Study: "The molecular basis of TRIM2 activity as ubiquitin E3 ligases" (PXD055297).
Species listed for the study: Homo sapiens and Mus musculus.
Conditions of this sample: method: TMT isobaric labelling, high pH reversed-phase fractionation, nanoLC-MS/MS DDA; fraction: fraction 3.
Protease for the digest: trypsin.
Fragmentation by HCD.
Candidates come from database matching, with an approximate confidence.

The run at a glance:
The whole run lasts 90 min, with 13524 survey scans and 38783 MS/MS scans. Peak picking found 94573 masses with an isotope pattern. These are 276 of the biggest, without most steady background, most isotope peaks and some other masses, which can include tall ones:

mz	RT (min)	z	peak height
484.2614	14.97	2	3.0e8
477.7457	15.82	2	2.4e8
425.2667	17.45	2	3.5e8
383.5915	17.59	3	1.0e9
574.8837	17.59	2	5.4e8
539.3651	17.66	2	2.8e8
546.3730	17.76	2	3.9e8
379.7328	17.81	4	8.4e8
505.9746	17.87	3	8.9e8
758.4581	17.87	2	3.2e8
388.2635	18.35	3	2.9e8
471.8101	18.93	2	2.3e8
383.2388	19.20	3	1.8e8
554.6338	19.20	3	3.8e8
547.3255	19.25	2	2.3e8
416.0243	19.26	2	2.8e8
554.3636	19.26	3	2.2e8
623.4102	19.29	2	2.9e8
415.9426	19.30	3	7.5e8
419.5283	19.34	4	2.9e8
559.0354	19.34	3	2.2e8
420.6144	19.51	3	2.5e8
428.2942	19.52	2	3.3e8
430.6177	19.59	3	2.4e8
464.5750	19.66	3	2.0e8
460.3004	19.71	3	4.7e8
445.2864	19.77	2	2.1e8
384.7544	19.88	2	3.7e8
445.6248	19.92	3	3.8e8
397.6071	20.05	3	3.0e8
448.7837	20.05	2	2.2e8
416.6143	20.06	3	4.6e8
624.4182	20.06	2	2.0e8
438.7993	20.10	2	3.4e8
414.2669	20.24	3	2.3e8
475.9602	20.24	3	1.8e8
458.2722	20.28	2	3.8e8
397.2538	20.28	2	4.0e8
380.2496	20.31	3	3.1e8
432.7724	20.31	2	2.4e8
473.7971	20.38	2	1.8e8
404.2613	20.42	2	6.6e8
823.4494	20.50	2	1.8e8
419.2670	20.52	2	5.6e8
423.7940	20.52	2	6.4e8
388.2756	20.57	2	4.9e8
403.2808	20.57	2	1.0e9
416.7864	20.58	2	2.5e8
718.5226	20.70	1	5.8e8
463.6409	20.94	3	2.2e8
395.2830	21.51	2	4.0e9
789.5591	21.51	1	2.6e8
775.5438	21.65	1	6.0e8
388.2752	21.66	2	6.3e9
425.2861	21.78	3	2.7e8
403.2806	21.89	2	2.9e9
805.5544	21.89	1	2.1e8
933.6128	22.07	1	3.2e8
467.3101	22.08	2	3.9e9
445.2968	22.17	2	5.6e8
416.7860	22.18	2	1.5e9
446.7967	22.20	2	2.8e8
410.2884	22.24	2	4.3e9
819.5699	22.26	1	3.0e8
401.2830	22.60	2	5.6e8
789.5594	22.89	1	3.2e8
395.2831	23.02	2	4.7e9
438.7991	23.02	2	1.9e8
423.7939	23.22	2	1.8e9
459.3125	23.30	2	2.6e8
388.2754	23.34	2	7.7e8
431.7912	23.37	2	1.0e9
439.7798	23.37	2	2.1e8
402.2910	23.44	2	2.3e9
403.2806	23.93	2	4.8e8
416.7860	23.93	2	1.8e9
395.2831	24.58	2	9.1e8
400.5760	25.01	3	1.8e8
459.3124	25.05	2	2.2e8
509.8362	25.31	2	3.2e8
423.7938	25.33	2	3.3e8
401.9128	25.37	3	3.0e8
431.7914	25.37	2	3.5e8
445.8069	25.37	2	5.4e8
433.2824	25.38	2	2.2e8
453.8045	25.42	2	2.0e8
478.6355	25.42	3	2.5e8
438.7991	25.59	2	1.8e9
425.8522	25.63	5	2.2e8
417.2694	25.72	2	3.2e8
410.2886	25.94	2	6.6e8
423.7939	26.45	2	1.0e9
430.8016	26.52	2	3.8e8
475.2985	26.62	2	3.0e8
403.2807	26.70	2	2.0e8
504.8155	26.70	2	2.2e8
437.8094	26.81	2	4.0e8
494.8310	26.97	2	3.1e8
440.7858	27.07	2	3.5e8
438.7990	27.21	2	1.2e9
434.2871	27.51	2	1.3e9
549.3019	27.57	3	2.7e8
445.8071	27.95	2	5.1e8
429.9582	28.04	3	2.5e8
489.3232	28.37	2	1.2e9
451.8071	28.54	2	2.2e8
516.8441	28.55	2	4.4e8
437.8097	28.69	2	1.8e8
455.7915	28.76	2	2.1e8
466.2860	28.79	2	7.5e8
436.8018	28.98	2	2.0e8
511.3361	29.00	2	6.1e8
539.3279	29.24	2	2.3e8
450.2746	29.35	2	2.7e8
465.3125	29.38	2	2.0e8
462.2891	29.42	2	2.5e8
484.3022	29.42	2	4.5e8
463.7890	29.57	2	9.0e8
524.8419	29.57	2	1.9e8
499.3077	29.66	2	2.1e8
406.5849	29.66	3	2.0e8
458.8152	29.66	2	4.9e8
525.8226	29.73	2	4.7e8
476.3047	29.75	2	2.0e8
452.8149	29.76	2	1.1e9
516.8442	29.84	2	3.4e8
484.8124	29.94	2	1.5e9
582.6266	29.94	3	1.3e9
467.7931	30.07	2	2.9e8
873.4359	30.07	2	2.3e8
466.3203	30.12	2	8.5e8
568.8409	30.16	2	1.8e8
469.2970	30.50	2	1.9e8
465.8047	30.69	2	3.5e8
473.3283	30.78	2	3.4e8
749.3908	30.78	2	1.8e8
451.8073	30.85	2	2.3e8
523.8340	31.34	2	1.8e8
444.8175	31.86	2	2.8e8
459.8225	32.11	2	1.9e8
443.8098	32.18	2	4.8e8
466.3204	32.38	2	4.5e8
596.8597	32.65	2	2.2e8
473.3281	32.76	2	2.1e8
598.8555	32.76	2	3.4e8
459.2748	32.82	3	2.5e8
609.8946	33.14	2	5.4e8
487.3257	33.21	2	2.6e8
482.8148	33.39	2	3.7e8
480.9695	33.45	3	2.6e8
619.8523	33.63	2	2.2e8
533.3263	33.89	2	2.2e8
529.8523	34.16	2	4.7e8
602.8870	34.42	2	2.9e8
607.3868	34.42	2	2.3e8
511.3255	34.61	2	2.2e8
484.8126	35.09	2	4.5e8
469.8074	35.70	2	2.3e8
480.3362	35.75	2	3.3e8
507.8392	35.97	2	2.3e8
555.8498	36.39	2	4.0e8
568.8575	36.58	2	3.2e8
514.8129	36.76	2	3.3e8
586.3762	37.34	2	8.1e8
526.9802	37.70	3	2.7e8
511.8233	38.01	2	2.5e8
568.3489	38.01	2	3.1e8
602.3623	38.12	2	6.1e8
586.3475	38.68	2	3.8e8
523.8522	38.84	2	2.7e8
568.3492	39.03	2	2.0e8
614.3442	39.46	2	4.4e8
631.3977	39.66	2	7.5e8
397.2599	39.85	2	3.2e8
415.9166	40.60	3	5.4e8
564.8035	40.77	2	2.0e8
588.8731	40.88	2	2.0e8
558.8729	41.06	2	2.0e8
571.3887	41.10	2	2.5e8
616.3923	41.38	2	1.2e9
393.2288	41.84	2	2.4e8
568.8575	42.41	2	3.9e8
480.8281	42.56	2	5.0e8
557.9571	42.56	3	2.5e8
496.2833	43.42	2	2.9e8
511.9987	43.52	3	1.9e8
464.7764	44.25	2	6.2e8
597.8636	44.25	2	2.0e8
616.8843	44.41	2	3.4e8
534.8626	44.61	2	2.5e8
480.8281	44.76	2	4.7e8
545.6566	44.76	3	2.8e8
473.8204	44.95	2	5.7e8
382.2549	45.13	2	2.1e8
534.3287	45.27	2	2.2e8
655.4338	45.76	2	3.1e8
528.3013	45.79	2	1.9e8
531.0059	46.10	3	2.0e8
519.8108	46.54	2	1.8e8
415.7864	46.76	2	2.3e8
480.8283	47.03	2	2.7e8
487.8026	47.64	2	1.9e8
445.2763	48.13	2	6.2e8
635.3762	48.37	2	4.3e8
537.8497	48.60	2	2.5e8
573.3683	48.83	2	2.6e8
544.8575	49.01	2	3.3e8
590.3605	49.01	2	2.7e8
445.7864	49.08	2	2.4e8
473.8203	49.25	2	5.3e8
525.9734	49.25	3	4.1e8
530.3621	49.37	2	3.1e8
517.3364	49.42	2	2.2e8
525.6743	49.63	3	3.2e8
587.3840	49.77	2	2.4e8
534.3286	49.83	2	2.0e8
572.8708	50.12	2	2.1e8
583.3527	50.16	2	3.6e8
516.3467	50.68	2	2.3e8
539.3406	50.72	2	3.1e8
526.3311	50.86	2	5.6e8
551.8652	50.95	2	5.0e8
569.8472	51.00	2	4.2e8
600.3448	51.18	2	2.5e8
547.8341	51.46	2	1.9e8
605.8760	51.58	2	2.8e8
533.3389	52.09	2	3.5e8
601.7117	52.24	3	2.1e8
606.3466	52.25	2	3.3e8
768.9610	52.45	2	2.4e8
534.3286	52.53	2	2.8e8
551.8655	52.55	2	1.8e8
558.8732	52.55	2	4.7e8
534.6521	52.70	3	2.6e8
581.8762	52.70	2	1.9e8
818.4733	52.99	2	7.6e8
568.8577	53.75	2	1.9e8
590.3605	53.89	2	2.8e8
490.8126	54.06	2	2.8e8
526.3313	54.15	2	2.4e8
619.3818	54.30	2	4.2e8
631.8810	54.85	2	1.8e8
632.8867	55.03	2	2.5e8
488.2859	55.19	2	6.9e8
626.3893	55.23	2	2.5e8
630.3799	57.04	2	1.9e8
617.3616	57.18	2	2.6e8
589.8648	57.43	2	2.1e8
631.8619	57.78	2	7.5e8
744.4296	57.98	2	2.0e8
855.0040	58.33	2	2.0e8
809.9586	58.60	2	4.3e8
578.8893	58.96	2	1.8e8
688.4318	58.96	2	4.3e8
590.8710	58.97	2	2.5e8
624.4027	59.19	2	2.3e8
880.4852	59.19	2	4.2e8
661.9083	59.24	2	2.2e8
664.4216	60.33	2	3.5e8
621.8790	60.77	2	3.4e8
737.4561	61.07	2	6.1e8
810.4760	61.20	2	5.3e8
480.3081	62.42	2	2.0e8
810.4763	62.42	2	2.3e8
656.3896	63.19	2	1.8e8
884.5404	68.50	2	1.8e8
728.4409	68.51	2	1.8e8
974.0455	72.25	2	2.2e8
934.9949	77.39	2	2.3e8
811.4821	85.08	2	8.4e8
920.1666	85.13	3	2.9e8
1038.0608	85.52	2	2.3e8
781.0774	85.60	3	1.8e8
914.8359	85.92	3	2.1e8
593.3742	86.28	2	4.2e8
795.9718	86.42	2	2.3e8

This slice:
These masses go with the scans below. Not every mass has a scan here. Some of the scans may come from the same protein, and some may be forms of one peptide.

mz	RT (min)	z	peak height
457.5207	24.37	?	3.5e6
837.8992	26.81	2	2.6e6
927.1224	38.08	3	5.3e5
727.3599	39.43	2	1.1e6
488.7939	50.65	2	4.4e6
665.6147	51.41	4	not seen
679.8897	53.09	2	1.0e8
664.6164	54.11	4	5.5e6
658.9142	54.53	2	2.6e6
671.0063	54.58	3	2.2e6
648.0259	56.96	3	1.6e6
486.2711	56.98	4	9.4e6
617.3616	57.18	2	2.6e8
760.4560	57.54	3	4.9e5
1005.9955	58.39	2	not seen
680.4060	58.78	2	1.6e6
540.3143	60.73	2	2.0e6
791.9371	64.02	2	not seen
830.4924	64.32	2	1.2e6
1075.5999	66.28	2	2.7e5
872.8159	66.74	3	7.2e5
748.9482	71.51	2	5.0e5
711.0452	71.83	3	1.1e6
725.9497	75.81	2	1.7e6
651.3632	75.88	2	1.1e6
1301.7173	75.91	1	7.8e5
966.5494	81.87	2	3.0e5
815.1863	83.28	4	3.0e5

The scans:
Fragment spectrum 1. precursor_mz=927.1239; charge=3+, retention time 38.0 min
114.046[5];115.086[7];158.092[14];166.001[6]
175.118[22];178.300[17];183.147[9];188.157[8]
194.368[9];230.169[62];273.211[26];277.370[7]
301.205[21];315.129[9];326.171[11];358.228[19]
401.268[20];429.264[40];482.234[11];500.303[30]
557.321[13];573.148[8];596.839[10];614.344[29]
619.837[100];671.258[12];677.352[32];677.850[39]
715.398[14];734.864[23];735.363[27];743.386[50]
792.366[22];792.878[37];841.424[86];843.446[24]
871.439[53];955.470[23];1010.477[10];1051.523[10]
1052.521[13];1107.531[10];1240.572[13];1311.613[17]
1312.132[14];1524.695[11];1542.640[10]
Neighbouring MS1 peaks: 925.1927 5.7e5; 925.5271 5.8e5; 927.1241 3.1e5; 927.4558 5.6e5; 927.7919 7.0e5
Matched peaks:
ion	m/z
y(1)-NH3	158.092
y(1)	175.118
cleaved tag	230.169
a(1)	273.211
b(1)	301.205
int GEQ	315.129
int PLD	326.171
b(2)	358.228
a(3)	401.268
b(3)	429.264
b(4)	500.303
b(5)	557.321
b(6)	614.344
y(15)(2+)	619.837
y(16)(2+)	677.352
y(16)(2+) M+1	677.850
y(17)(2+)	734.864
y(17)(2+) M+1	735.363
b(7)	743.386
y(18)(2+)	792.366
y(11)	841.424
a(8)	843.446
b(8)	871.439
y(22)-NH3(2+)	1010.477
y(13)-NH3	1051.523
y(13)-NH3 M+1	1052.521
Best match: [TMT6plex]-AGAAGGEQPLDDDDGLARPGGGAAAAGGR
Chance of being right: 99%
From: Growth arrest-specific protein 1 (Gas1, Q01721)

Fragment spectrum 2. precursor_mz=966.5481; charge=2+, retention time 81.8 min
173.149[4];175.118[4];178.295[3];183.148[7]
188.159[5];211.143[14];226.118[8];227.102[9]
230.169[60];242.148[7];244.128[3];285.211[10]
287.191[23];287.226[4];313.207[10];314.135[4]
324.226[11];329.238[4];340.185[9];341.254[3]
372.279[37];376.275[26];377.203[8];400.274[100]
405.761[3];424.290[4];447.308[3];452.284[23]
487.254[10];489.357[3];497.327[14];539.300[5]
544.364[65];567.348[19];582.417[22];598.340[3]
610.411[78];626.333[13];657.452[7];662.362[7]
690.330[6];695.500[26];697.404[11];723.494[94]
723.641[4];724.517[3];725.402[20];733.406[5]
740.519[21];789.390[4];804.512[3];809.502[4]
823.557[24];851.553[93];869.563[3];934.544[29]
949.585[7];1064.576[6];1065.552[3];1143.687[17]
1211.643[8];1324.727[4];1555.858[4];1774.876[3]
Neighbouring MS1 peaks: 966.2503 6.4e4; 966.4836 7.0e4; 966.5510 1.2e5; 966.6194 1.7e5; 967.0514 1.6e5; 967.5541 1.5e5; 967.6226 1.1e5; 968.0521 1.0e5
Matched peaks:
ion	m/z
cleaved tag	230.169
y(1)	376.275
b(1)	377.203
y(2)	447.308
b(3)-CH4SO	539.300
y(3)	544.364
b(4)-CH4SO	626.333
y(4)	657.452
b(4)	690.330
b(5)-CH4SO	725.402
b(5)	789.390
y(5)	804.512
precursor-CH4SO(2+)	934.544
b(8)-CH4SO	1064.576
y(8)	1143.687
b(9)-CH4SO	1211.643
b(10)-CH4SO	1324.727
y(12)	1555.858
Best match: [TMT6plex]-M[Oxidation]PESVPLEFIPAK[TMT6plex]
Chance of being right: 90%
From: Nucleolar complex protein 4 homolog (Noc4l, Q8BHY2)

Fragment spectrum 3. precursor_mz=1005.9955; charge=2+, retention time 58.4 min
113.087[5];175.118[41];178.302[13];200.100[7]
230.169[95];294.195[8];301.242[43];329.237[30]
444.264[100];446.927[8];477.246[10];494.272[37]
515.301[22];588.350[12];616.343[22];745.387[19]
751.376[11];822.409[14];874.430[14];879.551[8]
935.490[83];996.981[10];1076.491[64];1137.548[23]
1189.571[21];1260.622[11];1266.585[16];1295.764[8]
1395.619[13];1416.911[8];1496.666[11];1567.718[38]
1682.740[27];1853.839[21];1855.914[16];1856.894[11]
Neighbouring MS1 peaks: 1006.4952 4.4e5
Matched peaks:
ion	m/z
y(1)	175.118
int AQ	200.100
cleaved tag	230.169
a(1)	301.242
b(1)	329.237
b(2)	444.264
y(4)-NH3	477.246
y(4)	494.272
b(3)	515.301
a(4)	588.350
b(4)	616.343
b(5)	745.387
y(6)	751.376
y(7)	822.409
b(6)	874.430
y(8)	935.490
precursor-H2O(2+)	996.981
b(8)	1076.491
y(10)	1137.548
b(9)	1189.571
b(10)	1260.622
y(11)	1266.585
y(12)	1395.619
y(13)	1496.666
y(14)	1567.718
y(15)	1682.740
Best match: [TMT6plex]-VDATEESDLAQQ[Deamidated]YGVR
Chance of being right: 75%
Also possible: [TMT6plex]-VDATEESDLAQ[Deamidated]QYGVR 20%
From: Protein disulfide-isomerase (P4hb, P09103)

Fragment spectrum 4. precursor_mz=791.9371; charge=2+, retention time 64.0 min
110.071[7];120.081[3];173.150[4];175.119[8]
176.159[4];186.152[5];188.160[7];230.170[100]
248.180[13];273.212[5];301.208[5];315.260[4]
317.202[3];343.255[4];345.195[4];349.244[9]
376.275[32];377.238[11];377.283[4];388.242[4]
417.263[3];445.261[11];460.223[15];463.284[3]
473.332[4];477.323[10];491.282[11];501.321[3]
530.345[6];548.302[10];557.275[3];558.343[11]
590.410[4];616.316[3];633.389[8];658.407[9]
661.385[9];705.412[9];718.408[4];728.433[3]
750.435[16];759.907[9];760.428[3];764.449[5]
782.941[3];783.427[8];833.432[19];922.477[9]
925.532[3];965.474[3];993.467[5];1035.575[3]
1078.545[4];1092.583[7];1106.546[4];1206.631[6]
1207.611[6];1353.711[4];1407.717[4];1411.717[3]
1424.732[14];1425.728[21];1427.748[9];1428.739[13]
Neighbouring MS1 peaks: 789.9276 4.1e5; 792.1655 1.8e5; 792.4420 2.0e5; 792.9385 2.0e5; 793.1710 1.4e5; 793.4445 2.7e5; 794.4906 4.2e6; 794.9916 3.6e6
Matched peaks:
ion	m/z
immonium F	120.081
cleaved tag	230.170
a(1)	349.244
y(1)	376.275
b(1)	377.238
a(2)	463.284
y(2)	477.323
b(2)	491.282
b(3)	548.302
y(3)	590.410
a(4)	633.389
b(4)	661.385
b(5)	718.408
y(4)	750.435
precursor-NH3(2+)	783.427
b(6)	833.432
y(6)	922.477
a(7)	965.474
b(7)	993.467
y(7)	1035.575
y(8)	1092.583
b(8)	1106.546
y(9)	1206.631
b(9)	1207.611
Best match: [TMT6plex]-FNGLGDC[Carbamidomethyl]LTK[TMT6plex]
Chance of being right: 99%
From: ADP/ATP translocase 1 (Slc25a4, P48962)

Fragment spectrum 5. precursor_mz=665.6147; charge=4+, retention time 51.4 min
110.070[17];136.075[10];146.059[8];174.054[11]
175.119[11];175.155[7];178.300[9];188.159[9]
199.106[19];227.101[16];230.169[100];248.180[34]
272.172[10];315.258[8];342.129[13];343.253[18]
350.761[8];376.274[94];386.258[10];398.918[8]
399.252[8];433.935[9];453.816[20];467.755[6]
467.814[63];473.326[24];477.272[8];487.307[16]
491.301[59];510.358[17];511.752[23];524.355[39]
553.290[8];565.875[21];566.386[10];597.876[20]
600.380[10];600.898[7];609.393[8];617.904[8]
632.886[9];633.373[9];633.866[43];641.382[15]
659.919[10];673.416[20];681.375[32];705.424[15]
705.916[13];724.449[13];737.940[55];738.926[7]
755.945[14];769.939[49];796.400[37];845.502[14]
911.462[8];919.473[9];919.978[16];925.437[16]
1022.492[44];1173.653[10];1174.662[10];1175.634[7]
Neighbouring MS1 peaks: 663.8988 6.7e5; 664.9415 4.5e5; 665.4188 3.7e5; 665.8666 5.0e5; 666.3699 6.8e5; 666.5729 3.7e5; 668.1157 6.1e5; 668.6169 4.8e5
Matched peaks:
ion	m/z
immonium H	110.070
int PE-CO	199.106
int PE	227.101
cleaved tag	230.169
a(1)	315.258
int PED	342.129
b(1)	343.253
b(2)(2+)	350.761
y(1)	376.274
b(6)(3+)	398.918
b(6)(3+) M+1	399.252
b(4)(2+)	467.814
y(2)	491.301
y(6)(2+)	511.752
b(5)(2+)	524.355
b(6)(2+)	597.876
y(3)	681.375
b(8)(2+)	705.424
b(9)(2+)	769.939
y(4)	796.400
y(5)	925.437
y(6)	1022.492
Best match: [TMT6plex]-IK[TMT6plex]PHLM[Oxidation]SQEVPEDW[Trp->Kynurenin]DK[TMT6plex]
Chance of being right: 90%
From: Protein disulfide-isomerase (P4hb, P09103)

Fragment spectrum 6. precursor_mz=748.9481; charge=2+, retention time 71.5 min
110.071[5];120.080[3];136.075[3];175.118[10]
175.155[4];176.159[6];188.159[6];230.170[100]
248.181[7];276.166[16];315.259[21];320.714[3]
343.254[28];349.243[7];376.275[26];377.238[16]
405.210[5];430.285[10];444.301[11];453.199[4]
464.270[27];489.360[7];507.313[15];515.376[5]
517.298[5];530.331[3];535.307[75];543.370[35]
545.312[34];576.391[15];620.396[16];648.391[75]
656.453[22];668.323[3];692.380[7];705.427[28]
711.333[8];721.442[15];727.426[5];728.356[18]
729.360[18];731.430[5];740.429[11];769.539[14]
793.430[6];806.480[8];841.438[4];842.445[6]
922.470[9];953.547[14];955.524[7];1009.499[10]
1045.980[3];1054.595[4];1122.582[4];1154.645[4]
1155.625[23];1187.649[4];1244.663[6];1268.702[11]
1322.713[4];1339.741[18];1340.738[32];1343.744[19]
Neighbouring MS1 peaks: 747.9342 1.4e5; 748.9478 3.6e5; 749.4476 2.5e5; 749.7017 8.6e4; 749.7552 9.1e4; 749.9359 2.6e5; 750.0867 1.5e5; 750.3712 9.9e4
Matched peaks:
ion	m/z
y(1)	175.118
cleaved tag	230.170
y(2)	276.166
a(1)	315.259
b(1)	343.254
y(3)	405.210
b(2)	444.301
int PPEE	453.199
a(3)	515.376
b(3)	543.370
b(4)	656.453
y(6)-NH3	711.333
y(6)	728.356
precursor-NH3(2+)	740.429
b(5)	769.539
y(7)	841.438
y(10)	1154.645
Best match: [TMT6plex]-LTVLIPPEETR
Chance of being right: 99%
From: Kin of IRRE-like protein 1 (Kirrel1, Q80W68)

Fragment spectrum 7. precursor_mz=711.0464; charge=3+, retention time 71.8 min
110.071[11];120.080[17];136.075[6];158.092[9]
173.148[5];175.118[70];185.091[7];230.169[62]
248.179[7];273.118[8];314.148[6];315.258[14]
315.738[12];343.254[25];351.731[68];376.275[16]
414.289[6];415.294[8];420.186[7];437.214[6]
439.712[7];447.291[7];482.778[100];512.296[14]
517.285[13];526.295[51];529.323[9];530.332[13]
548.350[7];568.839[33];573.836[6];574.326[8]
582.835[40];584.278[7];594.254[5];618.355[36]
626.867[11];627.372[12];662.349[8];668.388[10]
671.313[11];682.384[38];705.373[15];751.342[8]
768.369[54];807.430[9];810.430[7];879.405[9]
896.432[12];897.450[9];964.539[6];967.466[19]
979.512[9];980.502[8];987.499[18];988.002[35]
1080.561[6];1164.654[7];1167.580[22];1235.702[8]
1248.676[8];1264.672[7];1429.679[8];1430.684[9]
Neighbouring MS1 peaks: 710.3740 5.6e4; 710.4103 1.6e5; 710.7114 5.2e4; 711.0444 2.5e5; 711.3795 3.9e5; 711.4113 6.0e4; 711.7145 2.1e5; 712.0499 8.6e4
Matched peaks:
ion	m/z
immonium F	120.080
y(1)-NH3	158.092
y(1)	175.118
int PS	185.091
cleaved tag	230.169
y(2)-NH3	273.118
b(2)(2+)	351.731
y(3)-NH3	420.186
y(3)	437.214
y(7)-H2O(2+)	439.712
b(4)(2+)	482.778
b(5)-H2O(2+)	517.285
b(5)(2+)	526.295
b(6)-H2O(2+)	573.836
b(6)-NH3(2+)	574.326
b(6)(2+)	582.835
y(4)	584.278
int PSFFD	594.254
b(7)(2+)	618.355
y(5)	671.313
b(8)(2+)	682.384
precursor-NH3(3+)	705.373
y(6)-NH3	751.342
y(6)	768.369
y(7)-NH3	879.405
y(7)	896.432
b(4)	964.539
y(8)	967.466
b(6)	1164.654
y(10)	1167.580
b(7)	1235.702
y(12)	1429.679
y(12) M+1	1430.684
Best match: [TMT6plex]-K[TMT6plex]DFDSLAQPSFFDR
Chance of being right: 99%
From: Collagen alpha-2(VI) chain (Col6a2, Q02788)

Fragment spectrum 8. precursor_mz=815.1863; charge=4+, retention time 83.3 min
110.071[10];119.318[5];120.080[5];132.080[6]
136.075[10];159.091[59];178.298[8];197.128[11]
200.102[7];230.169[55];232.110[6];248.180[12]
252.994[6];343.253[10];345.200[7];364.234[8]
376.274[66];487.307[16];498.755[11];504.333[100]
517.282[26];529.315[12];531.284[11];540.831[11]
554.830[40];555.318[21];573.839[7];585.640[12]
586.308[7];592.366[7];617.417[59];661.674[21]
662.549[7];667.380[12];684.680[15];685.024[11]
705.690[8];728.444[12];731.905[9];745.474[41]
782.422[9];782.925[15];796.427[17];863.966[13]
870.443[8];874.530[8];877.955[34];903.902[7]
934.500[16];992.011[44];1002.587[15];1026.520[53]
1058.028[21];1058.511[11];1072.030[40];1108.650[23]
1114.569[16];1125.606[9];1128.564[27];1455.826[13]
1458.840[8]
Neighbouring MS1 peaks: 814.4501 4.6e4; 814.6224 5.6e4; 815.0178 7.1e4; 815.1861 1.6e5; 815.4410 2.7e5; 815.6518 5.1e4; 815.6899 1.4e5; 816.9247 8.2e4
Matched peaks: nothing assigned
Best match: no peptide assigned

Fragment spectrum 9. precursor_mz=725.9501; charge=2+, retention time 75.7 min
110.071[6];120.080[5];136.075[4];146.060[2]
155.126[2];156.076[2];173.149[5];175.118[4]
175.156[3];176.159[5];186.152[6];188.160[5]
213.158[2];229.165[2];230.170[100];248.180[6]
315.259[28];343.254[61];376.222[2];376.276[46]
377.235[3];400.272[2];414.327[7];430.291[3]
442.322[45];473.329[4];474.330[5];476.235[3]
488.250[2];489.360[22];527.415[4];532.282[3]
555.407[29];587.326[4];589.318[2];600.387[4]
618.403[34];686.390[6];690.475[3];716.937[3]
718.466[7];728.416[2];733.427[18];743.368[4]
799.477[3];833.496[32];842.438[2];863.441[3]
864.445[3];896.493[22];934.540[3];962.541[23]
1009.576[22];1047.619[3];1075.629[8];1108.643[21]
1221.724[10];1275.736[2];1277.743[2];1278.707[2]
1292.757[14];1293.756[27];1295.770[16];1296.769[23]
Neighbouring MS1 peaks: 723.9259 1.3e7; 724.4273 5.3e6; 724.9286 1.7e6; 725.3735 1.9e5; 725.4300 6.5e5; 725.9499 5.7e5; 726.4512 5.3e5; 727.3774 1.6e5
Matched peaks:
ion	m/z
immonium Y	136.075
int VL	213.158
cleaved tag	230.170
a(1)	315.259
b(1)	343.254
int VLY	376.222
y(1)	376.276
a(2)	414.327
b(2)	442.322
y(2)	489.360
a(3)	527.415
b(3)	555.407
y(3)-H2O	600.387
y(3)	618.403
a(4)	690.475
precursor-H2O(2+)	716.937
b(4)	718.466
y(4)	733.427
b(5)	833.496
y(5)	896.493
a(6)	934.540
b(6)	962.541
y(6)	1009.576
b(7)	1075.629
y(7)	1108.643
Best match: [TMT6plex]-LVLYDEIK[TMT6plex]
Chance of being right: 50%
Also possible: [TMT6plex]-LVLYDELK[TMT6plex] 50%
From: ADP/ATP translocase 1 (Slc25a4, P48962) (or a close relative)

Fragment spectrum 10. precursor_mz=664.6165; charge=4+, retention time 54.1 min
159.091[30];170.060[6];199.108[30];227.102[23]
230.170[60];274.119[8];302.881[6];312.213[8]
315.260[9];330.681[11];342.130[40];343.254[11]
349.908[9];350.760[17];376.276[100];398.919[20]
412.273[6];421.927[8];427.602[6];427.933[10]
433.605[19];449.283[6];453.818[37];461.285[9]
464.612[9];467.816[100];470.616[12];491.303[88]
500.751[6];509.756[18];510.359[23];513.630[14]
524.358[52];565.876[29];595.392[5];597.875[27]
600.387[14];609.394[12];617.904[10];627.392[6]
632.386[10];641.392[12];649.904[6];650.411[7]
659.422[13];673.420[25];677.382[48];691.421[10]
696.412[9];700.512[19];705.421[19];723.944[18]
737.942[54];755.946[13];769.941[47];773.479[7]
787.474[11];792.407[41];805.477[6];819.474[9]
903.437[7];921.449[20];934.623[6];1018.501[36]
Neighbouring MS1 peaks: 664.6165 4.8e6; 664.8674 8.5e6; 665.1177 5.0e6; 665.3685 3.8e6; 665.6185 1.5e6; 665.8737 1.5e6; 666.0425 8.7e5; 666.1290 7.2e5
Against scan 5, this peptide measures about 3.99 Da lighter. Recurring here: that scan's b(4)(2+), b(5)(2+), b(6)(2+), b(6)(3+), b(8)(2+), b(9)(2+), y(1) and y(2). Moved by the same mass, divided by the ion's charge: that scan's y(3) to 677.382, y(4) to 792.407, y(5) to 921.449, y(6) to 1018.501, y(6)(2+) to 509.756.
Matched peaks:
ion	m/z
immonium W	159.091
int PE-CO	199.108
int PE	227.102
cleaved tag	230.170
b(4)(3+)	312.213
a(1)	315.260
y(3)-NH3(2+)	330.681
int PED	342.130
b(1)	343.254
b(5)(3+)	349.908
b(2)(2+)	350.760
y(1)	376.276
b(6)(3+)	398.919
b(7)(3+)	427.933
b(4)(2+)	467.816
b(8)(3+)	470.616
y(2)	491.303
y(6)-H2O(2+)	500.751
y(6)(2+)	509.756
b(9)(3+)	513.630
b(5)(2+)	524.358
b(6)(2+)	597.875
b(7)-H2O(2+)	632.386
b(7)(2+)	641.392
y(3)	677.382
b(8)-H2O(2+)	696.412
b(2)	700.512
b(8)(2+)	705.421
b(9)(2+)	769.941
y(4)	792.407
b(10)(2+)	819.474
y(5)-H2O	903.437
y(5)	921.449
b(4)	934.623
y(6)	1018.501
Best match: [TMT6plex]-IK[TMT6plex]PHLM[Oxidation]SQEVPEDWDK[TMT6plex]
Chance of being right: 99%
From: Protein disulfide-isomerase (P4hb, P09103)

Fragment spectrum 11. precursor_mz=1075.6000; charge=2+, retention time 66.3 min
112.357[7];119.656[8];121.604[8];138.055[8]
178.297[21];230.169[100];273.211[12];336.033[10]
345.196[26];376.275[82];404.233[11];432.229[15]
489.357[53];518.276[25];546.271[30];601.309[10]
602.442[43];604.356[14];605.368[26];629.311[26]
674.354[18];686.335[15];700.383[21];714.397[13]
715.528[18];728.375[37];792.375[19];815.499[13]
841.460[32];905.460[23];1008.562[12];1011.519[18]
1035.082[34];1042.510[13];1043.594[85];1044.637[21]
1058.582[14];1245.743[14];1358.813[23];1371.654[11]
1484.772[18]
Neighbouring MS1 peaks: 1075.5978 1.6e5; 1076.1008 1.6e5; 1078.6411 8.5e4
Matched peaks:
ion	m/z
cleaved tag	230.169
b(1)	345.196
y(1)	376.275
a(2)	404.233
b(2)	432.229
y(2)	489.357
a(3)	518.276
b(3)	546.271
y(3)	602.442
b(4)-CH4SO	629.311
y(4)	715.528
b(5)-CH4SO	728.375
b(5)	792.375
b(6)-CH4SO	841.460
b(6)	905.460
precursor-CH4SO(2+)	1043.594
y(9)	1245.743
y(10)	1358.813
Best match: [TMT6plex]-DSNM[Oxidation]VLSNSNQLLLK[TMT6plex]
Chance of being right: 99%
From: Kin of IRRE-like protein 1 (Kirrel1, Q80W68)

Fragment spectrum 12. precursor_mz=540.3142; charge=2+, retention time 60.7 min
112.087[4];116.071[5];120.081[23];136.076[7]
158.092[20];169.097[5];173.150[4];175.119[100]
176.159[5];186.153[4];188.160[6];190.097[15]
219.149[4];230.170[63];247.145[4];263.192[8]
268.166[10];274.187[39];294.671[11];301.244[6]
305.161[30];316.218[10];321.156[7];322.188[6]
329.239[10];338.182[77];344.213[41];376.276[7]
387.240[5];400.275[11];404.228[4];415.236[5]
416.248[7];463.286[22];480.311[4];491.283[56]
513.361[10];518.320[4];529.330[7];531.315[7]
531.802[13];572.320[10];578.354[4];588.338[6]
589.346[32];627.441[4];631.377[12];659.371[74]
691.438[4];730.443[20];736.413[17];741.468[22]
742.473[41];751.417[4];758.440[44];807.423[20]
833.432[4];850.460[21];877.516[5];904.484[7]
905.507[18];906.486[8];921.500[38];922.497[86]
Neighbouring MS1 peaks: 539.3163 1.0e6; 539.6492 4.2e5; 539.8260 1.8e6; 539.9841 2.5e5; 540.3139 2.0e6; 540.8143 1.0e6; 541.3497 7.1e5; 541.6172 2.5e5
Matched peaks:
ion	m/z
immonium R-NH3	112.087
immonium F	120.081
y(1)-NH3	158.092
int PA	169.097
y(1)	175.119
int VF-CO	219.149
cleaved tag	230.170
int VF	247.145
int PAV	268.166
y(2)-NH3	305.161
a(1)	316.218
y(2)	322.188
b(1)	344.213
y(3)-NH3	404.228
int FPAV	415.236
a(2)	463.286
b(2)	491.283
precursor-NH3(2+)	531.802
y(5)-NH3	572.320
b(3)	588.338
y(5)	589.346
a(4)	631.377
b(4)	659.371
a(5)	730.443
y(6)	736.413
b(5)	758.440
a(6)	877.516
b(6)	905.507
Best match: [TMT6plex]-NFPAVFR
Chance of being right: 98%
From: tRNA (guanine-N(7)-)-methyltransferase (Mettl1, Q9Z120)

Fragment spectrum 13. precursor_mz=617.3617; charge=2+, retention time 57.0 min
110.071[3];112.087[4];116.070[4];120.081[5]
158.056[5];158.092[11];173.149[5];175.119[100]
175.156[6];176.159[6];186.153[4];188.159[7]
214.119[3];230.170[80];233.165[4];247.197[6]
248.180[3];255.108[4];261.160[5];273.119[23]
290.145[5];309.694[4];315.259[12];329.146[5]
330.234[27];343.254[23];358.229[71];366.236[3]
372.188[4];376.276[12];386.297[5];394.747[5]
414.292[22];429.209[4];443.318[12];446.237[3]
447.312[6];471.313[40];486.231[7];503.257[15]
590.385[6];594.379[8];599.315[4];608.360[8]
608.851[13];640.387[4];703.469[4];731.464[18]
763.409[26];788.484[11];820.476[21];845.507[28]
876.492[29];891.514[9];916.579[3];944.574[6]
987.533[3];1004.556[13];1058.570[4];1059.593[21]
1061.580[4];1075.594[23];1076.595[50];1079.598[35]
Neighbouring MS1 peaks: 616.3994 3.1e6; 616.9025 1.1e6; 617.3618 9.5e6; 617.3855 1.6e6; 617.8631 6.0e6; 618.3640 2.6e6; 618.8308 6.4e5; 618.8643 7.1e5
Matched peaks:
ion	m/z
immonium R-NH3	112.087
immonium F	120.081
y(1)-NH3	158.092
y(1)	175.119
int GGV	214.119
cleaved tag	230.170
int IF-CO	233.165
int IF	261.160
y(2)-NH3	273.119
y(2)	290.145
int GGVD	329.146
a(1)	330.234
b(1)	358.229
y(3)-NH3	372.188
y(4)-NH3	429.209
a(2)	443.318
y(4)	446.237
b(2)	471.313
y(5)-NH3	486.231
y(5)	503.257
a(3)	590.385
y(6)-NH3	599.315
precursor-H2O(2+)	608.360
precursor-NH3(2+)	608.851
a(4)	703.469
b(4)	731.464
y(7)	763.409
b(5)	788.484
b(6)	845.507
y(8)	876.492
a(7)	916.579
b(7)	944.574
b(8)	1059.593
Best match: [TMT6plex]-QIFLGGVDR
Chance of being right: 65%
Also possible: [TMT6plex]-QLFLGGVDR 35%
From: ADP/ATP translocase 1 (Slc25a4, P48962)
Apparently also in the isolation window: [TMT6plex]-LAPEFAK[TMT6plex], charge 2, m/z 617.38; its peaks: y(1) 376.276, b(2) 414.292, y(2) 447.312, y(3) 594.379, b(4) 640.387, y(5) 820.476, y(6) 891.514

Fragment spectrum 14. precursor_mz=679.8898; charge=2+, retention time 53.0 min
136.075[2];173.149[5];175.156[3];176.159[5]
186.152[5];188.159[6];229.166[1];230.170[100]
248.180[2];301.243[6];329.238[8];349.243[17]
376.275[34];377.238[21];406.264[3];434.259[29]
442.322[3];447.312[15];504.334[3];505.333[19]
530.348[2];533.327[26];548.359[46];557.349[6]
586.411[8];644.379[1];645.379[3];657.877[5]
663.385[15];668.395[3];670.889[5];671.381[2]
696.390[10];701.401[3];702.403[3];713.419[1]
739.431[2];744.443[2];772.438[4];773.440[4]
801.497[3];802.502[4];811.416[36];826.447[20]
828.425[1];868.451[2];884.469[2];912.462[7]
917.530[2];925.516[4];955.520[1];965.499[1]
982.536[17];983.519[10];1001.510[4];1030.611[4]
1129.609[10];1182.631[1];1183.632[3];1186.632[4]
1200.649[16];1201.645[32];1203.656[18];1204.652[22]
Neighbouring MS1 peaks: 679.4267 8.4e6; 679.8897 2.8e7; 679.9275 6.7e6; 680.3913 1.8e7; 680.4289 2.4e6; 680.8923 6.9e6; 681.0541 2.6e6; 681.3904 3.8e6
Matched peaks:
ion	m/z
immonium Y	136.075
cleaved tag	230.170
a(1)	349.243
y(1)	376.275
b(1)	377.238
a(2)	406.264
b(2)	434.259
y(2)	447.312
a(3)	505.333
y(3)-H2O	530.348
b(3)	533.327
y(3)	548.359
y(4)-H2O	645.379
y(4)	663.385
a(4)	668.395
precursor-H2O(2+)	670.889
precursor-NH3(2+)	671.381
b(4)	696.390
b(5)	811.416
y(5)	826.447
a(6)	884.469
b(6)	912.462
y(6)	925.516
b(7)-H2O	965.499
y(7)	982.536
Best match: [TMT6plex]-FGVYDTAK[TMT6plex]
Chance of being right: 99%
From: ADP/ATP translocase 1 (Slc25a4, P48962) (or a close relative)

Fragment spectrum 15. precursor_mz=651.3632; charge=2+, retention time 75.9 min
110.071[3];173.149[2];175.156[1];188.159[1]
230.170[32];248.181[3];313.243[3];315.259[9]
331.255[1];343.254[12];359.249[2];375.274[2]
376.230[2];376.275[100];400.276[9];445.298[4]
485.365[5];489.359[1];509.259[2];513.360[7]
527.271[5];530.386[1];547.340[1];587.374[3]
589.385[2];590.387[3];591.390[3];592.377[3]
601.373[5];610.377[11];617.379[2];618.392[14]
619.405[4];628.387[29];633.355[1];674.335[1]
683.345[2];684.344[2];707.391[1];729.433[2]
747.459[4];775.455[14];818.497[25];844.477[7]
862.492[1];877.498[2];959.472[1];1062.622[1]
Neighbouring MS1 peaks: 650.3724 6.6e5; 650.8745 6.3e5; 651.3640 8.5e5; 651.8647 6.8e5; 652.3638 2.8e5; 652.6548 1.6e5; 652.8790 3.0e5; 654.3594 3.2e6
Matched peaks:
ion	m/z
cleaved tag	230.170
a(1)	315.259
b(1)	343.254
y(1)-NH3	359.249
y(1)	376.275
b(2)	400.276
a(3)	485.365
y(2)-H2O	509.259
b(3)	513.360
y(2)	527.271
b(4)-H2O	610.377
b(4)	628.387
y(3)	674.335
a(5)	747.459
b(5)	775.455
y(6)	959.472
Best match: [TMT6plex]-IGLDFC[Trioxidation]K[TMT6plex]
Chance of being right: 90%
From: ATP-dependent RNA helicase DDX3X (Ddx3x, Q62167) (or a close relative)

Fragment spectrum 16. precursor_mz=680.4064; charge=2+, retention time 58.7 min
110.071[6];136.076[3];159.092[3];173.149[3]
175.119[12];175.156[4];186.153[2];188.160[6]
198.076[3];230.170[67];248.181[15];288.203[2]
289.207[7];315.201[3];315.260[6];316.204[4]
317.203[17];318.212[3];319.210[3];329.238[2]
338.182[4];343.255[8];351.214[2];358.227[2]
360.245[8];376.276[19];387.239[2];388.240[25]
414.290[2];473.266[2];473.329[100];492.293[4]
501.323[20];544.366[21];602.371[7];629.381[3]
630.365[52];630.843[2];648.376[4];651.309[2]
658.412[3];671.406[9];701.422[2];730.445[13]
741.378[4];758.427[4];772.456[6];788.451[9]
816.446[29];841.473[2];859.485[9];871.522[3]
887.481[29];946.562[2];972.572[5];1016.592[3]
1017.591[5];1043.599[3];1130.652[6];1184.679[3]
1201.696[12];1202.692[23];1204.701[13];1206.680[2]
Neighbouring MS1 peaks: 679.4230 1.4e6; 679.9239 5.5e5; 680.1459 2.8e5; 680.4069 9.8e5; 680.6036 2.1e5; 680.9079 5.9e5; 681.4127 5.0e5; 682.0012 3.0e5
Matched peaks:
ion	m/z
immonium W	159.092
cleaved tag	230.170
a(1)	289.207
b(1)	317.203
a(2)	360.245
y(1)	376.276
b(2)	388.240
y(2)	473.329
b(3)	501.323
y(3)	544.366
a(4)	602.371
b(4)	630.365
precursor-H2O(2+)	671.406
y(4)	730.445
a(5)	788.451
b(5)	816.446
y(5)-H2O	841.473
y(5)	859.485
b(6)	887.481
y(6)	972.572
Best match: [TMT6plex]-SALEWAPK[TMT6plex]
Chance of being right: 99%
From: TBC1 domain family member 20 (Tbc1d20, Q9D9I4)

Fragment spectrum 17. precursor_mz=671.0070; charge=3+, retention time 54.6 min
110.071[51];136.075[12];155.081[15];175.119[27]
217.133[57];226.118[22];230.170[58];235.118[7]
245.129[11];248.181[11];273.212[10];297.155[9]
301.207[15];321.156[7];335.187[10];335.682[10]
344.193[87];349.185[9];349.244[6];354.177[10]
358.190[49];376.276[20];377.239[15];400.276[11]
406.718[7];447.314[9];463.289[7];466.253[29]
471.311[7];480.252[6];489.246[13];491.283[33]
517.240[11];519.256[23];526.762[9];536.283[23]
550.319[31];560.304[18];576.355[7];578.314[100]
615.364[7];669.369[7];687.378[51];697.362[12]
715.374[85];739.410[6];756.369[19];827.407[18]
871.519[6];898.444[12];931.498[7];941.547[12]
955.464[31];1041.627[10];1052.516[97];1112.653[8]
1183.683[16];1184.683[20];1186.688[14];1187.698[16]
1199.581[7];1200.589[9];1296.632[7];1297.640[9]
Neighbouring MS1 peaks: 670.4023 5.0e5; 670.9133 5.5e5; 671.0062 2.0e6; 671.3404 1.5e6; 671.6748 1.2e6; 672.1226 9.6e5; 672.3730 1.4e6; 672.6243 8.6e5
Matched peaks:
ion	m/z
immonium H	110.071
immonium Y	136.075
int PG	155.081
y(1)	175.119
int PF-CO	217.133
int PGA	226.118
cleaved tag	230.170
int HP	235.118
int PF	245.129
int PGAA	297.155
y(2)-NH3	321.156
b(4)-H2O(2+)	349.185
a(1)	349.244
int PGAAG	354.177
b(4)(2+)	358.190
b(1)	377.239
b(5)(2+)	406.718
a(2)	463.289
b(6)(2+)	480.252
b(2)	491.283
int PGAAGY	517.240
y(4)-NH3	519.256
y(10)(2+)	526.762
y(4)	536.283
a(3)	550.319
b(3)-H2O	560.304
b(3)	578.314
a(4)	687.378
b(4)-H2O	697.362
b(4)	715.374
y(6)	756.369
y(7)	827.407
y(8)	898.444
y(9)	955.464
y(10)	1052.516
y(11)	1199.581
y(11) M+1	1200.589
y(12)	1296.632
y(12) M+1	1297.640
Best match: [TMT6plex]-FNSHPFPGAAGYPTYR
Chance of being right: 99%
From: Kin of IRRE-like protein 1 (Kirrel1, Q80W68)

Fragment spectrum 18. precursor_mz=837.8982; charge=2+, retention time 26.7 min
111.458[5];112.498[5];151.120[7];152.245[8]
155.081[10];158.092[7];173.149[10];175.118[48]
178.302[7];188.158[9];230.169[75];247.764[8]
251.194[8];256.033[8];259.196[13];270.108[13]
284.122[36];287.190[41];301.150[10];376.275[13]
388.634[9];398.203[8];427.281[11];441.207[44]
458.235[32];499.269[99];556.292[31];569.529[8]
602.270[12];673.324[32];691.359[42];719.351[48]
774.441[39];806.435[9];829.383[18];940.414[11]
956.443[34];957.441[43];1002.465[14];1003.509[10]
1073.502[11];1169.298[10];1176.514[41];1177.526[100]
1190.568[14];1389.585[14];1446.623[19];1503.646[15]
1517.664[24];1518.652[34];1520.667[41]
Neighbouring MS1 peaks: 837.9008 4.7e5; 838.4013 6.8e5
Matched peaks:
ion	m/z
int PG	155.081
y(1)-NH3	158.092
y(1)	175.118
cleaved tag	230.169
a(1)	259.196
int PDG	270.108
int PGE	284.122
b(1)	287.190
y(4)-NH3	441.207
y(4)	458.235
b(3)	499.269
b(4)	556.292
y(7)	673.324
a(5)	691.359
b(5)	719.351
precursor-NH3(2+)	829.383
y(10)	956.443
b(8)	1002.465
b(9)	1073.502
y(12)	1176.514
Best match: [TMT6plex]-GPDGYPGEAGSPGER
Chance of being right: 99%
From: Collagen alpha-2(VI) chain (Col6a2, Q02788)

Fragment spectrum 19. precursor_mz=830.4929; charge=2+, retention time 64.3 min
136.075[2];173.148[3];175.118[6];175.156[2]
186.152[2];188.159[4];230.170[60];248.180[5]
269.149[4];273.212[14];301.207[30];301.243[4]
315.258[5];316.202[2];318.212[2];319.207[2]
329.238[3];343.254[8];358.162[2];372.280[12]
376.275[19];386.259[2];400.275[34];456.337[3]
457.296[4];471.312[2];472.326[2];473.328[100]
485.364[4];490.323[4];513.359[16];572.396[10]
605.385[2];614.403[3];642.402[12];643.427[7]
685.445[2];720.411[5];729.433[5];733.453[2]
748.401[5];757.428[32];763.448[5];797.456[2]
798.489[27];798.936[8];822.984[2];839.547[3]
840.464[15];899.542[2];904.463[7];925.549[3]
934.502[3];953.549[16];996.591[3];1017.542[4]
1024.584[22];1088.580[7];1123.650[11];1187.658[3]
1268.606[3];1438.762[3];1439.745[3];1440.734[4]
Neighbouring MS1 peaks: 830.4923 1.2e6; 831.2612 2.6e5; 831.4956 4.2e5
Matched peaks:
ion	m/z
cleaved tag	230.170
a(1)	273.212
b(1)	301.207
int IED	358.162
a(2)	372.280
y(1)	376.275
b(2)	400.275
y(2)	473.328
a(3)	485.364
b(3)	513.359
y(3)	572.396
a(4)	614.403
b(4)	642.402
y(4)	643.427
a(5)	729.433
b(5)	757.428
precursor-CH4SO(2+)	798.489
b(6)-CH4SO	840.464
b(6)	904.463
b(7)-CH4SO	953.549
b(7)	1017.542
b(8)-CH4SO	1024.584
b(8)	1088.580
b(9)-CH4SO	1123.650
b(9)	1187.658
Best match: [TMT6plex]-AVIEDM[Oxidation]LAVPK[TMT6plex]
Chance of being right: 99%
From: Growth arrest-specific protein 1 (Gas1, Q01721)

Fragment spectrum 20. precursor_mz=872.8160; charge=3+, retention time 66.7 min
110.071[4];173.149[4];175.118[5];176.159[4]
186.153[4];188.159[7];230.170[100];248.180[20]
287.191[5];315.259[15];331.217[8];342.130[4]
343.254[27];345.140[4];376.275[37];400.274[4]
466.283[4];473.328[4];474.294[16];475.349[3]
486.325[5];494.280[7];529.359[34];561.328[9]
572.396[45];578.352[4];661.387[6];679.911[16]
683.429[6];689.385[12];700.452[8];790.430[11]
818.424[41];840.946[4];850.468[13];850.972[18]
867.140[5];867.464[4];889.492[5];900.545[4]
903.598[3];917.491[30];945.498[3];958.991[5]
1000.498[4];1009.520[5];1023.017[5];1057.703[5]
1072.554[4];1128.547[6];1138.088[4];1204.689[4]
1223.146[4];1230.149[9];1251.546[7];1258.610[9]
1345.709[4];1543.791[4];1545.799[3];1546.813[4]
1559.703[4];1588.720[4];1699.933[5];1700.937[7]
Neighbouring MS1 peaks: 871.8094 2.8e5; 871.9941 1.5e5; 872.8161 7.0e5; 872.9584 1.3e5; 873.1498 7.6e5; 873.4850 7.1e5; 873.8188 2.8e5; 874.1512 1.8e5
Matched peaks:
ion	m/z
cleaved tag	230.170
a(1)	315.259
int PED	342.130
b(1)	343.254
int SQE	345.140
y(1)	376.275
b(2)	474.294
y(2)	475.349
int K[TMT6plex]Q	486.325
y(5)(2+)	529.359
b(3)	561.328
y(3)	572.396
y(6)-NH3(2+)	578.352
a(4)	661.387
y(7)(2+)	679.911
y(4)-NH3	683.429
b(4)	689.385
y(4)	700.452
a(5)	790.430
b(5)	818.424
y(10)(2+)	850.468
y(10)(2+) M+1	850.972
precursor-NH3(3+)	867.140
a(6)	889.492
b(6)	917.491
b(12)(2+)	958.991
b(13)(2+)	1023.017
y(5)	1057.703
b(9)	1258.610
b(11)	1559.703
y(10)	1699.933
y(10) M+1	1700.937
Best match: [TMT6plex]-LMSQEVPEDWDK[TMT6plex]QPVK[TMT6plex]
Chance of being right: 99%
From: Protein disulfide-isomerase (P4hb, P09103)

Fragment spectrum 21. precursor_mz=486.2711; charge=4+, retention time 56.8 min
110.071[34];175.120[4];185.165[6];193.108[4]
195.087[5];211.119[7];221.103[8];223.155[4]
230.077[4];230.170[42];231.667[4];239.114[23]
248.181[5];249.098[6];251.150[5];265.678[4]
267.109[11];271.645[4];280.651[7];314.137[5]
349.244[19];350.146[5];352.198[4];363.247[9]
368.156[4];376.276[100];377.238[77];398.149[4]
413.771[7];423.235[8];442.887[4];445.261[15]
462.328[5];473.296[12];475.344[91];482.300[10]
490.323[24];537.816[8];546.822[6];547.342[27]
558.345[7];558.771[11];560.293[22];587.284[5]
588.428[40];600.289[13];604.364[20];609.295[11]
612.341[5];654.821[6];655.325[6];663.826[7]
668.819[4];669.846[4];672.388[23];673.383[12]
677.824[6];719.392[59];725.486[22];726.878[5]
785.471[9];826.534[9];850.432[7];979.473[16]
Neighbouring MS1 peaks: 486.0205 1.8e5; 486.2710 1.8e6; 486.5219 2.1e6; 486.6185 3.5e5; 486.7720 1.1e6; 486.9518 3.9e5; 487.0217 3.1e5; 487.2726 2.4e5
Matched peaks:
ion	m/z
immonium H	110.071
int HT-CO	211.119
int HT-H2O	221.103
int HL-CO	223.155
int GGD	230.077
cleaved tag	230.170
int HT	239.114
int EH-H2O	249.098
int HL	251.150
int EH	267.109
a(1)	349.244
int EHT-H2O	350.146
int THL	352.198
y(4)(2+)	363.247
int EHT	368.156
y(1)	376.276
b(1)	377.238
int MEH	398.149
y(5)(2+)	413.771
a(2)	462.328
y(6)-H2O(2+)	473.296
y(2)	475.344
y(6)(2+)	482.300
b(2)	490.323
y(7)-H2O(2+)	537.816
y(7)(2+)	546.822
b(3)	547.342
b(8)(2+)	558.771
y(3)	588.428
b(9)-H2O(2+)	600.289
b(4)	604.364
b(9)(2+)	609.295
y(8)(2+)	612.341
b(10)-H2O(2+)	668.819
b(10)(2+)	677.824
b(5)	719.392
y(4)	725.486
y(11)(2+)	726.878
y(5)	826.534
b(6)	850.432
b(7)	979.473
Best match: [TMT6plex]-FLGGDMEHTHLVK[TMT6plex]
Chance of being right: 99%
From: Protein Red (Ik, Q9Z1M8)

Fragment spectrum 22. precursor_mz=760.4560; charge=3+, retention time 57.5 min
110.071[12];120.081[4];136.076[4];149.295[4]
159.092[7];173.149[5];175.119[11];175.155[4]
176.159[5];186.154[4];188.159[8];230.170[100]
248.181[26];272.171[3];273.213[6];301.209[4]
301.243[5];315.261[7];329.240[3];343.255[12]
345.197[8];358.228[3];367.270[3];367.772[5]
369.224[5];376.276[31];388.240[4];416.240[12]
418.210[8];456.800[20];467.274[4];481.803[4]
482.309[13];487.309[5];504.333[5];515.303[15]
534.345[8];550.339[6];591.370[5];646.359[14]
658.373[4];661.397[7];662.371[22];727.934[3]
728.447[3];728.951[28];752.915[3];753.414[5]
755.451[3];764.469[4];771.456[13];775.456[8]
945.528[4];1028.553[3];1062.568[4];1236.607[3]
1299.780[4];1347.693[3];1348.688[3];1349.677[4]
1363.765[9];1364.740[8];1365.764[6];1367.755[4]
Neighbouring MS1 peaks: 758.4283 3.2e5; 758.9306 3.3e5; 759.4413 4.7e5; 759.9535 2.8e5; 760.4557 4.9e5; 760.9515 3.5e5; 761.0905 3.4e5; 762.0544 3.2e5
Matched peaks: nothing assigned
Best match: no reliable match

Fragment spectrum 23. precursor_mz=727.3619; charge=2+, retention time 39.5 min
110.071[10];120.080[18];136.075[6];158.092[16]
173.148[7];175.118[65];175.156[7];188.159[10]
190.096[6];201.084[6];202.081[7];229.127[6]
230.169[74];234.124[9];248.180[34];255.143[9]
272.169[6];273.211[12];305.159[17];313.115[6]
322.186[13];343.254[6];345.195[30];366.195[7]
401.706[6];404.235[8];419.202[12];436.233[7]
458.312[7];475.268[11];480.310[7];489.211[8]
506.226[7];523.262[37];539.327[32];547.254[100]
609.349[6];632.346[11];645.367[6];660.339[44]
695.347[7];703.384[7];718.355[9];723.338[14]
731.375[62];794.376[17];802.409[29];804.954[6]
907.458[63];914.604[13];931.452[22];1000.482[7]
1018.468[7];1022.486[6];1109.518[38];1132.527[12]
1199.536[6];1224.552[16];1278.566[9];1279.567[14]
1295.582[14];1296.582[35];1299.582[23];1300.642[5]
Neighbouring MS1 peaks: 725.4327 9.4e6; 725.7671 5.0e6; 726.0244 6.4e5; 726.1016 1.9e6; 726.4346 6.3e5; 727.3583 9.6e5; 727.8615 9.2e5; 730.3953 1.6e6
Matched peaks:
ion	m/z
immonium F	120.080
y(1)-NH3	158.092
y(1)	175.118
int SN	202.081
cleaved tag	230.169
y(2)-NH3	305.159
y(2)	322.186
b(1)	345.195
a(2)	404.235
y(3)-NH3	419.202
y(3)	436.233
y(4)	523.262
b(3)	547.254
a(4)	632.346
b(4)	660.339
a(5)	703.384
precursor-H2O(2+)	718.355
y(6)	723.338
b(5)	731.375
y(7)	794.376
b(6)	802.409
y(8)	907.458
b(7)	931.452
b(8)-H2O	1000.482
y(9)	1022.486
y(10)	1109.518
b(9)	1132.527
Best match: [TMT6plex]-DSDLAAESNFR
Chance of being right: 99%
From: Homeobox protein Hox-B7 (Hoxb7, P09024)

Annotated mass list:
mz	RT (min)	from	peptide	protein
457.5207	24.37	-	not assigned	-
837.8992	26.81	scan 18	[TMT6plex]-GPDGYPGEAGSPGER	Col6a2
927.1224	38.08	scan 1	[TMT6plex]-AGAAGGEQPLDDDDGLARPGGGAAAAGGR	Gas1
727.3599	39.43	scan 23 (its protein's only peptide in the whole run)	[TMT6plex]-DSDLAAESNFR	Hoxb7 (rests on one peptide)
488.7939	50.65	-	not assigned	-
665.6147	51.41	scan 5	[TMT6plex]-IK[TMT6plex]PHLM[Oxidation]SQEVPEDW[Trp->Kynurenin]DK[TMT6plex]	P4hb
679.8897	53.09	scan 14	[TMT6plex]-FGVYDTAK[TMT6plex]	Slc25a4 (or a close relative)
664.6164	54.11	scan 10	[TMT6plex]-IK[TMT6plex]PHLM[Oxidation]SQEVPEDWDK[TMT6plex]	P4hb
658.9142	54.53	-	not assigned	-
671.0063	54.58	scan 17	[TMT6plex]-FNSHPFPGAAGYPTYR	Kirrel1
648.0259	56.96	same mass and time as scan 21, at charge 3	[TMT6plex]-FLGGDMEHTHLVK[TMT6plex]	Ik
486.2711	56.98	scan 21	[TMT6plex]-FLGGDMEHTHLVK[TMT6plex]	Ik
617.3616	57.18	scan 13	[TMT6plex]-QIFLGGVDR (I or L uncertain)	Slc25a4
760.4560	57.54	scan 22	not assigned	-
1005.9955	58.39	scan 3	[TMT6plex]-VDATEESDLAQQ[Deamidated]YGVR (site uncertain)	P4hb
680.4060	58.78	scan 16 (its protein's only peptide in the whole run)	[TMT6plex]-SALEWAPK[TMT6plex]	Tbc1d20 (rests on one peptide)
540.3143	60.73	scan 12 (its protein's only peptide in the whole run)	[TMT6plex]-NFPAVFR	Mettl1 (rests on one peptide)
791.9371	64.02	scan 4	[TMT6plex]-FNGLGDC[Carbamidomethyl]LTK[TMT6plex]	Slc25a4
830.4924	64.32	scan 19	[TMT6plex]-AVIEDM[Oxidation]LAVPK[TMT6plex]	Gas1
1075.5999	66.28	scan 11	[TMT6plex]-DSNM[Oxidation]VLSNSNQLLLK[TMT6plex]	Kirrel1
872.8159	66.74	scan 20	[TMT6plex]-LMSQEVPEDWDK[TMT6plex]QPVK[TMT6plex]	P4hb
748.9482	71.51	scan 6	[TMT6plex]-LTVLIPPEETR	Kirrel1
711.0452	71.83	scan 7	[TMT6plex]-K[TMT6plex]DFDSLAQPSFFDR	Col6a2
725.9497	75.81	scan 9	[TMT6plex]-LVLYDEIK[TMT6plex] (I or L uncertain)	Slc25a4 (or a close relative)
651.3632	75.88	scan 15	[TMT6plex]-IGLDFC[Trioxidation]K[TMT6plex]	Ddx3x (or a close relative)
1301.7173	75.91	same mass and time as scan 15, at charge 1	[TMT6plex]-IGLDFC[Trioxidation]K[TMT6plex]	Ddx3x (or a close relative)
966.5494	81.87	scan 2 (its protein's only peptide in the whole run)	[TMT6plex]-M[Oxidation]PESVPLEFIPAK[TMT6plex]	Noc4l (rests on one peptide)
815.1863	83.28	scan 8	not assigned	-

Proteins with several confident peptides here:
- Scans 1 and 19: 2 peptides of Growth arrest-specific protein 1 (Gas1, Q01721). These scans cover residues 201-211 and 271-299 of its 343 residues.
- Scans 3, 5, 10 and 20: 3 peptides of Protein disulfide-isomerase (P4hb, P09103). These scans cover residues 84-99 and 353-372 of its 509 residues.
- Scans 4, 9, 13 and 14: 4 peptides of ADP/ATP translocase 1 (Slc25a4, P48962). These scans cover residues 97-105, 154-163, 192-199 and 288-295 of its 298 residues. 2 of the peptides could also come from a close relative.
- Scans 6, 11 and 17: 3 peptides of Kin of IRRE-like protein 1 (Kirrel1, Q80W68). These scans cover residues 146-156, 377-391 and 722-737 of its 789 residues.
- Scans 7 and 18: 2 peptides of Collagen alpha-2(VI) chain (Col6a2, Q02788). These scans cover residues 367-381 and 1015-1028 of its 1034 residues.